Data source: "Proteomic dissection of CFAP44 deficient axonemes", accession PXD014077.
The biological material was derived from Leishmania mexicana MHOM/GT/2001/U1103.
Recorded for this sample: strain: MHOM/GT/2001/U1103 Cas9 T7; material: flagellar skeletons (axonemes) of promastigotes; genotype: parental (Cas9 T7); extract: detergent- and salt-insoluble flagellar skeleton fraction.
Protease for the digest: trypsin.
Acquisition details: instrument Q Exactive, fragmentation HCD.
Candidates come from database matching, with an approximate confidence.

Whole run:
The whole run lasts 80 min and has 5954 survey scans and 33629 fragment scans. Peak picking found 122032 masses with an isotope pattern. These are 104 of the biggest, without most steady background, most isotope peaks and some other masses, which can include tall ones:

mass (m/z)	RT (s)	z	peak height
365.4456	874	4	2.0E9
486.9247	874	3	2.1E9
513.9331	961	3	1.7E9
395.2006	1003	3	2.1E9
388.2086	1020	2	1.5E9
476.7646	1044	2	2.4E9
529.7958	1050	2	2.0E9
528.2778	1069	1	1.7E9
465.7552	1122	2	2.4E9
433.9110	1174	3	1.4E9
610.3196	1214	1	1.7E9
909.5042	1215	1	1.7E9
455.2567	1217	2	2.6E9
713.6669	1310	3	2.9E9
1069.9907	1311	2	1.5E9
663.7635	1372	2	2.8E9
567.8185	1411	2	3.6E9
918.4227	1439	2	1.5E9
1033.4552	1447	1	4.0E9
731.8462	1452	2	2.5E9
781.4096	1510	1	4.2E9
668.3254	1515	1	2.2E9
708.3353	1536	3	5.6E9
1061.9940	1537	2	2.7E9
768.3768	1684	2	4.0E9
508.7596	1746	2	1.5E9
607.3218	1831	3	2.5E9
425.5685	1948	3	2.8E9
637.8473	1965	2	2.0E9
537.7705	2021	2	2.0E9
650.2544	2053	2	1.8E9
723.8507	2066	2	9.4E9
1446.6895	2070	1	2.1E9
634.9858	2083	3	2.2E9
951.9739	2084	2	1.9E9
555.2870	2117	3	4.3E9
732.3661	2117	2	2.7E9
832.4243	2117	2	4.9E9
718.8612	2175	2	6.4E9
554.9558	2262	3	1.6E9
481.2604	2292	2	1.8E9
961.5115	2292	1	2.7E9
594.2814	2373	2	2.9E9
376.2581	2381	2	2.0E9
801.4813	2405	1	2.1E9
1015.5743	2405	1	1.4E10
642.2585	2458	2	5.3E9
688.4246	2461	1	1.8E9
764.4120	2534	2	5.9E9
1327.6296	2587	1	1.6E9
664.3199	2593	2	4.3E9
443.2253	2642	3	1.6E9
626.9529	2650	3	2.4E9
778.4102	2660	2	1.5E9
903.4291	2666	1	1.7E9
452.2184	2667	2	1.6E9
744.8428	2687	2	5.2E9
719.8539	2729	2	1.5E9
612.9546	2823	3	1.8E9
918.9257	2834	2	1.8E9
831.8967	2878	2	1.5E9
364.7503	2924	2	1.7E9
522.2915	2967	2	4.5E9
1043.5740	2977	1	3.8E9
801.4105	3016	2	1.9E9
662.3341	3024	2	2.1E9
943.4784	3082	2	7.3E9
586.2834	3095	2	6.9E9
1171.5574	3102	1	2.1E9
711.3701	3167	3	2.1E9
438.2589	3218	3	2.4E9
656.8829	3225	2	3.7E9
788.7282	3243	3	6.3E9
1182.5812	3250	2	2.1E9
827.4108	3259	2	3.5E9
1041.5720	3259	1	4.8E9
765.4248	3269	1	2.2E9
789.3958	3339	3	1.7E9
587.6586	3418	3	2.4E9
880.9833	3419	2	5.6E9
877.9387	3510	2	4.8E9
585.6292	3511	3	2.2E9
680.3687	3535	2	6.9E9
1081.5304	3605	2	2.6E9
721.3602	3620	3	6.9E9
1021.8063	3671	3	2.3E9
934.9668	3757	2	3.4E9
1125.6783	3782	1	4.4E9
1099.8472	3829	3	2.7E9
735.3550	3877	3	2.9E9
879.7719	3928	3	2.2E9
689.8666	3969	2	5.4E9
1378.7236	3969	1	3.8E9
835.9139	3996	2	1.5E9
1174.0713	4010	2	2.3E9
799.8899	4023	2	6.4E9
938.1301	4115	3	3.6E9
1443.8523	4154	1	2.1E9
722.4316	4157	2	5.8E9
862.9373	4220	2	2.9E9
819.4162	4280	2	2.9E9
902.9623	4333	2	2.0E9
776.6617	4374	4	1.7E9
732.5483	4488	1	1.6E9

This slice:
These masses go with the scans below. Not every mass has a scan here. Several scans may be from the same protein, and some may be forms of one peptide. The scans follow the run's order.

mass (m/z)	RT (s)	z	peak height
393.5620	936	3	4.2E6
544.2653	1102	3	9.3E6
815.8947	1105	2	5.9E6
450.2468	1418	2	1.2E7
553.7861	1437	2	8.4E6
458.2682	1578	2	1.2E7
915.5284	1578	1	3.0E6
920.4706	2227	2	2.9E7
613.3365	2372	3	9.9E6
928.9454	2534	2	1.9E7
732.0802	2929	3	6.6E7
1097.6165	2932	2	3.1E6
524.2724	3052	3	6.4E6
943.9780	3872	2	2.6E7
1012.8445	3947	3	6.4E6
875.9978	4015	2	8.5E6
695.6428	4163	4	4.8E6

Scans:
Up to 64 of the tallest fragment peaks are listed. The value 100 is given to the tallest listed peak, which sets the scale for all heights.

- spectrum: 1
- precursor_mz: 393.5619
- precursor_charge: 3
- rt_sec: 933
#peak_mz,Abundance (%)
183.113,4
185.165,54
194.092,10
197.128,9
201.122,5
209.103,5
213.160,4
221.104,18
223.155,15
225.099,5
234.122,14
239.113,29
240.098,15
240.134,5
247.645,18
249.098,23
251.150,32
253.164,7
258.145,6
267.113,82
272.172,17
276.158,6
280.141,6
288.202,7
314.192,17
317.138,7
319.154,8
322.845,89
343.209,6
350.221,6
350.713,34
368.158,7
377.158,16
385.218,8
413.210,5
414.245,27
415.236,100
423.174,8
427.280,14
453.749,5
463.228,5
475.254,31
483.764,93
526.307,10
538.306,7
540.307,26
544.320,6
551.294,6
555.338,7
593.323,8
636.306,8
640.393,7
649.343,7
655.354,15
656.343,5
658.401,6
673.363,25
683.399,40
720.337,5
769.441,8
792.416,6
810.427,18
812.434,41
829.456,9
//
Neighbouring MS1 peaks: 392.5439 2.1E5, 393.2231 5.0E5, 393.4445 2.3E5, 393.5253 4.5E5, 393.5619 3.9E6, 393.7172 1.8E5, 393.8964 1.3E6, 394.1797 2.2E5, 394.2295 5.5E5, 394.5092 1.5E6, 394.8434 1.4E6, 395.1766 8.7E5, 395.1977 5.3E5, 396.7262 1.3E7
Proposed peptide: VLHEQQLRR
Reliability: 0.98
Other possibilities: -
Ion assignments:
ion	m/z
y6(2+)	415.236
y7(2+)	483.764
y7(3+)	322.845
a2	185.165
y6-NH3	812.434
y5-NH3	683.399
y5(2+)	350.713
internal LH	251.150
y7-NH3(2+)	475.254
y8(2+)	540.307
y2-NH3	314.192
internal LH-CO	223.155
y3-NH3	427.280
internal QQLR	526.307
y6	829.456
y4-NH3	555.338
b3	350.221
b4(2+)	240.134
b2	213.160

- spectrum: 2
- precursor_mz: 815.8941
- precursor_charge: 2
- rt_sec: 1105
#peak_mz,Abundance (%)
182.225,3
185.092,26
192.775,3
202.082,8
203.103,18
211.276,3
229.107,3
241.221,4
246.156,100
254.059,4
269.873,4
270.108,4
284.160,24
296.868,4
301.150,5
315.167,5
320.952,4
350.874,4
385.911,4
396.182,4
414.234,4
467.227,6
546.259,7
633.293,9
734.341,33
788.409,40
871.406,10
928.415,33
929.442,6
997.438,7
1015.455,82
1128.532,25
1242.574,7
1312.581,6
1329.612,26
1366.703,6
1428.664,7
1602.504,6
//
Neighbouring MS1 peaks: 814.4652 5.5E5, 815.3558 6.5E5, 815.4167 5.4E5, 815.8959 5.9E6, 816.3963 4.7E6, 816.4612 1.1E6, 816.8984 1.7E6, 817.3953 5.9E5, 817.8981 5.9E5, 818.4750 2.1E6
Proposed peptide: TTVSNLSGHTSANDAR
Reliability: 0.99
Other possibilities: -
Ion assignments:
ion	m/z
y2	246.156
y10	1015.455
y9	928.415
y7	734.341
b2-H2O	185.092
y13	1329.612
y11	1128.532
b3-H2O	284.160
b2	203.103
y8	871.406
y6	633.293
internal SN	202.082
y10-H2O	997.438
y14	1428.664
y5	546.259
y12	1242.574
y13-NH3	1312.581
internal SNL	315.167
internal VSN	301.150
internal VSNL	414.234

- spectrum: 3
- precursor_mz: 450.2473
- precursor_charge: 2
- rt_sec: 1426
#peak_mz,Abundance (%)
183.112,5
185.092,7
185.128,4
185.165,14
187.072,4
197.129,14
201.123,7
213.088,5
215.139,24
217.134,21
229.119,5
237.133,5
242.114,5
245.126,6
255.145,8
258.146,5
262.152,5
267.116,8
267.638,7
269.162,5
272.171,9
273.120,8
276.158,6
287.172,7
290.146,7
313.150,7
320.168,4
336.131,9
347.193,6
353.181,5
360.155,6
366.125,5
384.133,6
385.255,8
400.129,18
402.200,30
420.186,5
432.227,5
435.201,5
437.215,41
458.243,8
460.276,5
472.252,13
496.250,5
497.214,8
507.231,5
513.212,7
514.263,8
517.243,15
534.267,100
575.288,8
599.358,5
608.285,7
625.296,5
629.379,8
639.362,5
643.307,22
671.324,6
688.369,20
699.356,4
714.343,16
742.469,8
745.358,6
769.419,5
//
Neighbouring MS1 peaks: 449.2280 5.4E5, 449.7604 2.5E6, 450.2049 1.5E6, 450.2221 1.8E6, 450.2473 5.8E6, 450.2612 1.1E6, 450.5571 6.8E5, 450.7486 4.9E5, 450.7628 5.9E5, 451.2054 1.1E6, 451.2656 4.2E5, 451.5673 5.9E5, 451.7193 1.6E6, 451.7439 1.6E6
Proposed peptide: unknown

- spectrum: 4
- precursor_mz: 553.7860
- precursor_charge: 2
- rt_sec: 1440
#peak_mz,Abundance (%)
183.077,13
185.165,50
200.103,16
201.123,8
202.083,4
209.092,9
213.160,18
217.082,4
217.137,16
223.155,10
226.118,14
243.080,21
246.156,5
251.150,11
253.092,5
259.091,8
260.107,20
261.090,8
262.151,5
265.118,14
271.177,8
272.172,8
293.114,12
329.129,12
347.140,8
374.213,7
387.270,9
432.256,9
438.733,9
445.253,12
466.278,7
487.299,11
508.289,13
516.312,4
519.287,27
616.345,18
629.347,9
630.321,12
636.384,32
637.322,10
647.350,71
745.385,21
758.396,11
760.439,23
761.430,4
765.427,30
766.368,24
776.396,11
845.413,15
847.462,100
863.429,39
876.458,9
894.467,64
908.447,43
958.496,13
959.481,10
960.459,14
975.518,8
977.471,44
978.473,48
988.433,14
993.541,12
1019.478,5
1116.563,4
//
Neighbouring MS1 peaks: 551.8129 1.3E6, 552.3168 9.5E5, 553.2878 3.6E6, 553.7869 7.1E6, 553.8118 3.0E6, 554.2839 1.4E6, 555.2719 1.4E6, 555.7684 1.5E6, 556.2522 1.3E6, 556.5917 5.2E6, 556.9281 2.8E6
Proposed peptide: MQSIQSSVAR
Reliability: 0.99
Other possibilities: -
Ion assignments:
ion	m/z
y8	847.462
y6	647.350
y5	519.287
y7	760.439
b2-NH3	243.080
b2	260.107
y9-NH3	958.496
b3-H2O	329.129
y6-NH3	630.321
y4	432.256
y9	975.518
b3	347.140
y2	246.156
Another precursor seems to contribute: LVEEGIYRK (2+, m/z 553.81): b2 213.160, y3 466.278, y5 636.384, y6 765.427, y7 894.467, y8 993.541

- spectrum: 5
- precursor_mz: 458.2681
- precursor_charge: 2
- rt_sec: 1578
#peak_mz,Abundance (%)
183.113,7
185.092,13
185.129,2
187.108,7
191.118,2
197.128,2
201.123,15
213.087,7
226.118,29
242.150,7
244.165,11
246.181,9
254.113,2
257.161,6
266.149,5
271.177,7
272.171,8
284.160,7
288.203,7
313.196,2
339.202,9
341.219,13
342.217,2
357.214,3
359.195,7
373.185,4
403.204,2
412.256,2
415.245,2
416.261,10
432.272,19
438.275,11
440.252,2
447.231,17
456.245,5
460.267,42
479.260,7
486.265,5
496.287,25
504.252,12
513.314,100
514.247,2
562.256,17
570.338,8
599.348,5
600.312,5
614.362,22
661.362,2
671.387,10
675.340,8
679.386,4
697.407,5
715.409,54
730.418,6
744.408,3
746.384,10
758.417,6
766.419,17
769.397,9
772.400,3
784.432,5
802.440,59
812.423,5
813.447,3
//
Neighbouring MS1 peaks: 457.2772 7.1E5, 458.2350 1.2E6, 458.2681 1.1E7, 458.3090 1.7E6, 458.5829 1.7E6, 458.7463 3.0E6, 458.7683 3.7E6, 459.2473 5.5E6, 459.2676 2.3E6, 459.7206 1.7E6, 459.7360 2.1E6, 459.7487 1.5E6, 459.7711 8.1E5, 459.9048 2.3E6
Proposed peptide: LSTTPQLR
Reliability: 0.99
Other possibilities: -
Ion assignments:
ion	m/z
y4	513.314
y7	802.440
y6	715.409
internal PQ	226.118
y4-NH3	496.287
y5	614.362
b2	201.123
y3	416.261
internal PQL	339.202
b2-H2O	183.113
y2	288.203
internal QL	242.150
y2-NH3	271.177
b3-H2O	284.160
y4(2+)	257.161
y7-H2O	784.432
internal TPQL	440.252

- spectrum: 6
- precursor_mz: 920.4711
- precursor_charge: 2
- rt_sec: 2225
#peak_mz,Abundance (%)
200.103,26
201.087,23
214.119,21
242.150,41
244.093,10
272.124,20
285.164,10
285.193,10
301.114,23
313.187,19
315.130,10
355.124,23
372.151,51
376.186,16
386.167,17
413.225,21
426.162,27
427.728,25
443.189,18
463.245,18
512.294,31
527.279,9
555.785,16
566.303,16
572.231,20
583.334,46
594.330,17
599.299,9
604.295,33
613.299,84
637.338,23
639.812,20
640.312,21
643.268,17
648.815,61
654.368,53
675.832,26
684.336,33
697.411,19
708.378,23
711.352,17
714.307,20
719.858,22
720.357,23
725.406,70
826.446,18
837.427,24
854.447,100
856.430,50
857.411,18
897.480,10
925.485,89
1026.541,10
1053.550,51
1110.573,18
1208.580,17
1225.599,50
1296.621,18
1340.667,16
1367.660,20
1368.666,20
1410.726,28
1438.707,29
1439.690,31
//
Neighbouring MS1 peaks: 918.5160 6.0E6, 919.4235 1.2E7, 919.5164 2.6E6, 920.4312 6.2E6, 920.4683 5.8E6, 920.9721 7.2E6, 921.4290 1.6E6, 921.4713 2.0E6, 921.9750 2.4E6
Proposed peptide: QRQVAAAEAQGDAAAVAAAA
Reliability: 0.99
Other possibilities: -
Ion assignments:
ion	m/z
b8	854.447
b9	925.485
b12(2+)	613.299
b7	725.406
b13(2+)	648.815
b6	654.368
internal AQGD	372.151
b10	1053.550
b12	1225.599
y19(2+)	856.430
b5	583.334
internal VAA	242.150
b12-H2O(2+)	604.295
b14(2+)	684.336
b4	512.294
b15	1438.707
b14-NH3(2+)	675.832
internal AQ	200.103
b8-NH3	837.427
b6-NH3	637.338
b15(2+)+i	720.357
b7-NH3	708.378
internal AE	201.087
internal QGD	301.114
b15(2+)	719.858
b3	413.225
b13-NH3(2+)	640.312
y3-H2O	214.119
b14+i	1368.666
b14	1367.660
b13-H2O(2+)	639.812
internal AAE	272.124
internal VAAA	313.187
a7	697.411
b11	1110.573
b13	1296.621
b12-NH3	1208.580
b15-NH3(2+)	711.352
internal EAQG	386.167
b5-NH3	566.303
b11(2+)	555.785
b2	285.164
internal GDA	244.093
internal GDAA	315.130
b10(2+)	527.279

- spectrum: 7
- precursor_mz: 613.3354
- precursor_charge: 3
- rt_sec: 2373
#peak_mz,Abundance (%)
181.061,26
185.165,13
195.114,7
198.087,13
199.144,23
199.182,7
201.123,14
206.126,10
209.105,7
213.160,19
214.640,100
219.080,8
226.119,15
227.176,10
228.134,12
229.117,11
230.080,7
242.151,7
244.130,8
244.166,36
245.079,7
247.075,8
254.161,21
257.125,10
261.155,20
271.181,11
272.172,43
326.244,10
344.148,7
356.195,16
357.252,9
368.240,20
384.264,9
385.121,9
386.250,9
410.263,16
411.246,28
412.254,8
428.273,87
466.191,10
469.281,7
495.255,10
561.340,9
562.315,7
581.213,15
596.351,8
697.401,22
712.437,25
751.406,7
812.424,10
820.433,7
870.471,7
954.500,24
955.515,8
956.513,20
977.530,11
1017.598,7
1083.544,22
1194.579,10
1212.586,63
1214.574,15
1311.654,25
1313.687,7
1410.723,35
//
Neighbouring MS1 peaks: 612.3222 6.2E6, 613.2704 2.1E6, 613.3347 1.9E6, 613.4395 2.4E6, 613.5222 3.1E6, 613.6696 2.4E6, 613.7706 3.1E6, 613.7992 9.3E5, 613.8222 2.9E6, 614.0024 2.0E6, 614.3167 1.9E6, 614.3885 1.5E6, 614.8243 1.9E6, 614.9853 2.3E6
Proposed peptide: VVEEAADRLAAVADPRR
Reliability: 0.60
Other possibilities: anything else - 0.40
Ion assignments:
ion	m/z
y3(2+)	214.640
y3	428.273
b14	1410.723
y3-NH3	411.246
b2	199.144
y3-H2O	410.263
y3-NH3(2+)	206.126
y15(2+)	820.433
internal AAV	242.151

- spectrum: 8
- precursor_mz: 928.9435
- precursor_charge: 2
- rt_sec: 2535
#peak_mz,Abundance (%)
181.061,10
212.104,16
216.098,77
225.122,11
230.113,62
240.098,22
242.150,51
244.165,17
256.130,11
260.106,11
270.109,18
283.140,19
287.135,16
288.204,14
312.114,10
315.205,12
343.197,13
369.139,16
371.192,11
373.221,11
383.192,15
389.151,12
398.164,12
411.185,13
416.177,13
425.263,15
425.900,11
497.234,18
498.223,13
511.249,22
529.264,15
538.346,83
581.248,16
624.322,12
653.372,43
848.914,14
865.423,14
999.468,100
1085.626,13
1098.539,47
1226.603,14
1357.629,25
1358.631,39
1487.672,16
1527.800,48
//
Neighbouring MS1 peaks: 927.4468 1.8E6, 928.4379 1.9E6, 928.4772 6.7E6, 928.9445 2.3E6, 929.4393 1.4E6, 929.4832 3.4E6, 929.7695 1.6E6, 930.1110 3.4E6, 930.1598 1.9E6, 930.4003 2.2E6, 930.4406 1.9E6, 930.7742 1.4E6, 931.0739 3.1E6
Proposed peptide: none found

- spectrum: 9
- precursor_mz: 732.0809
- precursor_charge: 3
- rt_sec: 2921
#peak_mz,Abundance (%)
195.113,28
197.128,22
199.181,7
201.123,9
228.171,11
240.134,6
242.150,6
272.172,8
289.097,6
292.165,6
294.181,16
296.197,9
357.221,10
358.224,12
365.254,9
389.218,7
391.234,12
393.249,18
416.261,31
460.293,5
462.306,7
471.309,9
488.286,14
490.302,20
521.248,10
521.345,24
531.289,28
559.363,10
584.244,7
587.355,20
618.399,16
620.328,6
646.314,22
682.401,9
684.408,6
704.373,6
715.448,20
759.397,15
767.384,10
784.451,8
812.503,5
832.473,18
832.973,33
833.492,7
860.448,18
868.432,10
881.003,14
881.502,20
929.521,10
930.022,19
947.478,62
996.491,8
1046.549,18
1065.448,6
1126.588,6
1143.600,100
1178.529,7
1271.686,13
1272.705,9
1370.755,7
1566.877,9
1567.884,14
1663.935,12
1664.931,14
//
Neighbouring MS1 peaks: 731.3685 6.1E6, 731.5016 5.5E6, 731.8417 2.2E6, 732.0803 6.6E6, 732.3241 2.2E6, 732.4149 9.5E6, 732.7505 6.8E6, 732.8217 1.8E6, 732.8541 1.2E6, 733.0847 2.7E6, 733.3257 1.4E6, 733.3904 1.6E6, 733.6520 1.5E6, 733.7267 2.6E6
Proposed peptide: AAPPPPPPVVKPVSTIDDLQR
Reliability: 0.99
Other possibilities: -
Ion assignments:
ion	m/z
y10	1143.600
y8	947.478
b17(2+)+i	832.973
y3	416.261
internal PP	195.113
b6	531.289
internal PPVVK	521.345
y5	646.314
internal PV	197.128
internal PPPPVV	587.355
y16(2+)+i	881.502
internal PPPVV	490.302
y17(2+)+i	930.022
y9	1046.549
b17(2+)	832.473
y7	860.448
internal PPVV	393.249
internal PPPVVK	618.399
internal PPV	294.181
y6	759.397
y14+i	1567.884
b17+i	1664.931
y16(2+)	881.003
internal PPPPV	488.286
y11	1271.686
b17	1663.935
internal PPPV	391.234
internal VK	228.171
y17(2+)	929.521
y14	1566.877
internal PVV	296.197
internal PPPP	389.218
y12	1370.755
internal PPP	292.165
b3	240.134
y10-NH3	1126.588
internal LQ	242.150

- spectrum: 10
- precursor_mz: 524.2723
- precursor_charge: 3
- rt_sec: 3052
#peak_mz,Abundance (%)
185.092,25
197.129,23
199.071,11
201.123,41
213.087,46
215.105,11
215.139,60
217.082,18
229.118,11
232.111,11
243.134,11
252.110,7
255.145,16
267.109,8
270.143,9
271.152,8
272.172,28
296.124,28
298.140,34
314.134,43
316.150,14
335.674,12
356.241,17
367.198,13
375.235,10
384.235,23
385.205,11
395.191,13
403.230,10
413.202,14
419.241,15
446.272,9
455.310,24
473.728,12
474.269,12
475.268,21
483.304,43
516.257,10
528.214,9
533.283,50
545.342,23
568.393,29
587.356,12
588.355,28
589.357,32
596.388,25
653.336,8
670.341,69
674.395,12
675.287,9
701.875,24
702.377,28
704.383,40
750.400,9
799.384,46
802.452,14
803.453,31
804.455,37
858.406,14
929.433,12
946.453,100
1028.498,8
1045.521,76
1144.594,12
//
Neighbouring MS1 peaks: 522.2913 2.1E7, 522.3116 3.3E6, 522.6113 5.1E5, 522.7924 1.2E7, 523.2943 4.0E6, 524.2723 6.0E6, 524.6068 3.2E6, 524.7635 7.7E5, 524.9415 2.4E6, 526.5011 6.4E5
Proposed peptide: IPDTVVFEHNFPR
Reliability: 0.98
Other possibilities: -
Ion assignments:
ion	m/z
y7	946.453
y8	1045.521
y5	670.341
y4	533.283
y6	799.384
internal PDT	314.134
internal DTV-H2O	298.140
internal PDT-H2O	296.124
y2	272.172
y2-NH3	255.145
y3	419.241
internal PDTV	413.202
internal DTV	316.150
y9	1144.594
y5(2+)	335.674
y7(2+)	473.728
y7-NH3	929.433
y4-NH3	516.257
y8-NH3	1028.498

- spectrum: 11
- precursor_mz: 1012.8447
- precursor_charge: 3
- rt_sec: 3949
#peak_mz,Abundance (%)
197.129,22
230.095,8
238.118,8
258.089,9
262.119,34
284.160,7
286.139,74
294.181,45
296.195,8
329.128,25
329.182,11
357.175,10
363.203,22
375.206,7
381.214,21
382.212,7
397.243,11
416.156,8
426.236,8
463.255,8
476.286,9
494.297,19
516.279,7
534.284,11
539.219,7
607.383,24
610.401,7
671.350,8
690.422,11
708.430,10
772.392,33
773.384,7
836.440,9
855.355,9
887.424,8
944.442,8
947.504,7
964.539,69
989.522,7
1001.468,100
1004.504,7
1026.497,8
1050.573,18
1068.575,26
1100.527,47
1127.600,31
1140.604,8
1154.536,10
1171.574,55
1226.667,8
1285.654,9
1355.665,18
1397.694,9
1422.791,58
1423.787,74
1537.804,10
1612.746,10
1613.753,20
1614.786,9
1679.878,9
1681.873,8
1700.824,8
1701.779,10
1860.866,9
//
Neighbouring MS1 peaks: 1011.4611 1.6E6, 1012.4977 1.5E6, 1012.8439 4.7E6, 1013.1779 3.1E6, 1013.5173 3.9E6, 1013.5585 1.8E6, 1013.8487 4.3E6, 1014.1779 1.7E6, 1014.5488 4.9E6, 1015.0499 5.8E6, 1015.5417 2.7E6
Proposed peptide: VADAPPVSLLTLC(cam)SPC(cam)AIAVGGDTHATSQK
Reliability: 0.90
Other possibilities: -
Ion assignments:
ion	m/z
y10	1001.468
b3	286.139
y12	1171.574
y11	1100.527
internal PPV	294.181
y7	772.392
internal PC(cam)A	329.128
internal PPVSLL	607.383
internal PPVS	381.214
y16+i	1613.753
internal PPVSL	494.297
y14	1355.665
internal PVSL	397.243
y5	534.284
a4	329.182
y16	1612.746
y12-NH3	1154.536
b4	357.175
y4	463.255
y6	671.350
y8	887.424
y9	944.442
internal SPC(cam)A	416.156
y5-H2O	516.279
internal PVS	284.160

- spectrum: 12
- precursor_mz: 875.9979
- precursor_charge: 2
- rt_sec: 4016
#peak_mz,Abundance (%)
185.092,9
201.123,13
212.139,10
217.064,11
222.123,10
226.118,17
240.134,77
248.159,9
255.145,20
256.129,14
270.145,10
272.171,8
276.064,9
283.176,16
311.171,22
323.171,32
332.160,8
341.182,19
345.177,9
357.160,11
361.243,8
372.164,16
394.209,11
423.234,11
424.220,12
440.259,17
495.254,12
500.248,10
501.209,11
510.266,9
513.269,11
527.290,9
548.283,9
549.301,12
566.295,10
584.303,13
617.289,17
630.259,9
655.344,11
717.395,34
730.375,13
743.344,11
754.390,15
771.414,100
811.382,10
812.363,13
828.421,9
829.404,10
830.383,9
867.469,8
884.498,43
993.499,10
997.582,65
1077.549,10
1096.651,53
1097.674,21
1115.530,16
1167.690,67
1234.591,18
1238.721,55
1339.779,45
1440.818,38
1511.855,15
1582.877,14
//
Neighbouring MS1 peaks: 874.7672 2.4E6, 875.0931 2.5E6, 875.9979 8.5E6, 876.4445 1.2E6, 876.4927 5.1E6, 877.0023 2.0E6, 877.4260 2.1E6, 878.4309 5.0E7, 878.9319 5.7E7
Proposed peptide: APAATTAAVLLPFSPAPR
Reliability: 0.99
Other possibilities: -
Ion assignments:
ion	m/z
y7	771.414
b3	240.134
y11	1167.690
y9	997.582
y12	1238.721
y10	1096.651
y13	1339.779
y8	884.498
y14	1440.818
b4	311.171
y2-NH3	255.145
internal PAAT	341.182
y4	440.259
a4	283.176
y15	1511.855
y7-NH3	754.390
internal SPA	256.129
b7	584.303
b6-H2O	495.254
b5-H2O	394.209
y4-NH3	423.234
b6	513.269
b8	655.344
b3-H2O	222.123
a3	212.139
internal PFSPA	500.248
b7-H2O	566.295
internal SP	185.092
y5	527.290
y5-NH3	510.266
internal AATT	345.177
internal PFS	332.160
y2	272.171

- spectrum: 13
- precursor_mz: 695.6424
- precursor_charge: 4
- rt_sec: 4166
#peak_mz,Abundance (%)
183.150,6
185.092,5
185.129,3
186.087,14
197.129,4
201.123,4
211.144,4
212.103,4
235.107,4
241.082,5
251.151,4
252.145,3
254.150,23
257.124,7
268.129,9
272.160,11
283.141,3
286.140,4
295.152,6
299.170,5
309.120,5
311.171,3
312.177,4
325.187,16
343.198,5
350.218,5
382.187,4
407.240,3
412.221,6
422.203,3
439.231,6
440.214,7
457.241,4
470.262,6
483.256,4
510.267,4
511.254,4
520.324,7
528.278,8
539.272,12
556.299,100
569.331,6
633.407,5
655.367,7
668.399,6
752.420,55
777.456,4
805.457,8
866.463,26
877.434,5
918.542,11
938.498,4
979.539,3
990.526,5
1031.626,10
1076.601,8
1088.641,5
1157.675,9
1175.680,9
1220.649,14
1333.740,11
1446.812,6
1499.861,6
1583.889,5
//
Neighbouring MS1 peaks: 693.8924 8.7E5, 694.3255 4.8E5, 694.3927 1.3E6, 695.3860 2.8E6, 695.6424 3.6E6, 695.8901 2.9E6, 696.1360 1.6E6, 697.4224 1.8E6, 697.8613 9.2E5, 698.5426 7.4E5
Proposed peptide: ASIANAPSTIAVVHLIGSPINPVPFHR with an M+1 precursor
Reliability: 0.99
Other possibilities: -
Ion assignments:
ion	m/z
y4	556.299
y6	752.420
y7	866.463
b3-H2O	254.150
b4-H2O	325.187
internal AN	186.087
y11	1220.649
y4-NH3	539.272
y12	1333.740
b3	272.160
internal PST-H2O	268.129
y9	1076.601
b6	528.278
internal ANA	257.124
b5-NH3	440.214
y5	655.367
internal PSTIAV	569.331
internal SPIN	412.221
b5-H2O	439.231
y2-NH3	295.152
internal PI-CO	183.150
internal PSTIA	470.262
y13	1446.812
y14	1583.889
internal IAN	299.170
internal VHL	350.218
internal PS	185.092
b4	343.198
b6-H2O	510.267
internal PI	211.144
internal PST	286.140
y2	312.177
b5	457.241
internal PFH	382.187
internal SI	201.123
b6-NH3	511.254
internal PV	197.129
internal HL	251.151
internal NP	212.103
internal IA	185.129
internal NPV	311.171
internal AVVH	407.240
internal NAP	283.141
y8	979.539

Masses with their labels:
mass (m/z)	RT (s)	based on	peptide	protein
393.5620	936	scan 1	VLHEQQLRR	Uncharacterized protein (E9AZ79)
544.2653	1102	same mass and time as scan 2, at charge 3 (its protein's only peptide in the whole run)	TTVSNLSGHTSANDAR	Uncharacterized protein (E9AU88) (rests on one peptide)
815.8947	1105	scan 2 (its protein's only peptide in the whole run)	TTVSNLSGHTSANDAR	Uncharacterized protein (E9AU88) (rests on one peptide)
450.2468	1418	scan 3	unknown	-
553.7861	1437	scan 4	MQSIQSSVAR	Uncharacterized protein (E9AZ79)
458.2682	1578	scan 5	LSTTPQLR	Uncharacterized protein (E9AZ79)
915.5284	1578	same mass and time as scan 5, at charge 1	LSTTPQLR	Uncharacterized protein (E9AZ79)
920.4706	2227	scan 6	QRQVAAAEAQGDAAAVAAAA	Thioredoxin domain-containing protein (E9B6K1)
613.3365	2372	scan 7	VVEEAADRLAAVADPRR (uncertain)	Uncharacterized protein (E9AZ79), if the peptide is right
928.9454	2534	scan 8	unknown	-
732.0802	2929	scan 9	AAPPPPPPVVKPVSTIDDLQR	Thioredoxin domain-containing protein (E9B6K1)
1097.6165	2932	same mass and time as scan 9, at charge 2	AAPPPPPPVVKPVSTIDDLQR	Thioredoxin domain-containing protein (E9B6K1)
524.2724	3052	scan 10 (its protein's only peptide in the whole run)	IPDTVVFEHNFPR	Uncharacterized protein (E9B1F7) (rests on one peptide)
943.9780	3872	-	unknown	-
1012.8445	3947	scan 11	VADAPPVSLLTLC(cam)SPC(cam)AIAVGGDTHATSQK	Uncharacterized protein (E9AZ79)
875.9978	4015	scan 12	APAATTAAVLLPFSPAPR	Uncharacterized protein (E9AZ79)
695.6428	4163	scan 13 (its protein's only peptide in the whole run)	ASIANAPSTIAVVHLIGSPINPVPFHR with an M+1 precursor	Uncharacterized protein (E9AU88) (rests on one peptide)

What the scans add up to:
- Scans 1, 4, 5, 11 and 12: 5 peptides of Uncharacterized protein (LMXM_27_1790, E9AZ79). These scans cover residues 25-54, 97-106, 389-406, 536-543 and 616-624 of its 841 residues. Scan 7 may belong here too.
- Scans 2 and 13: 2 peptides of Uncharacterized protein (LMXM_36_6525, E9AU88). These scans cover residues 302-328 and 398-413 of its 593 residues.
- Scans 6 and 9: 2 peptides of Thioredoxin domain-containing protein (LMXM_34_3220, E9B6K1). These scans cover residues 16-36 and 149-168 of its 168 residues.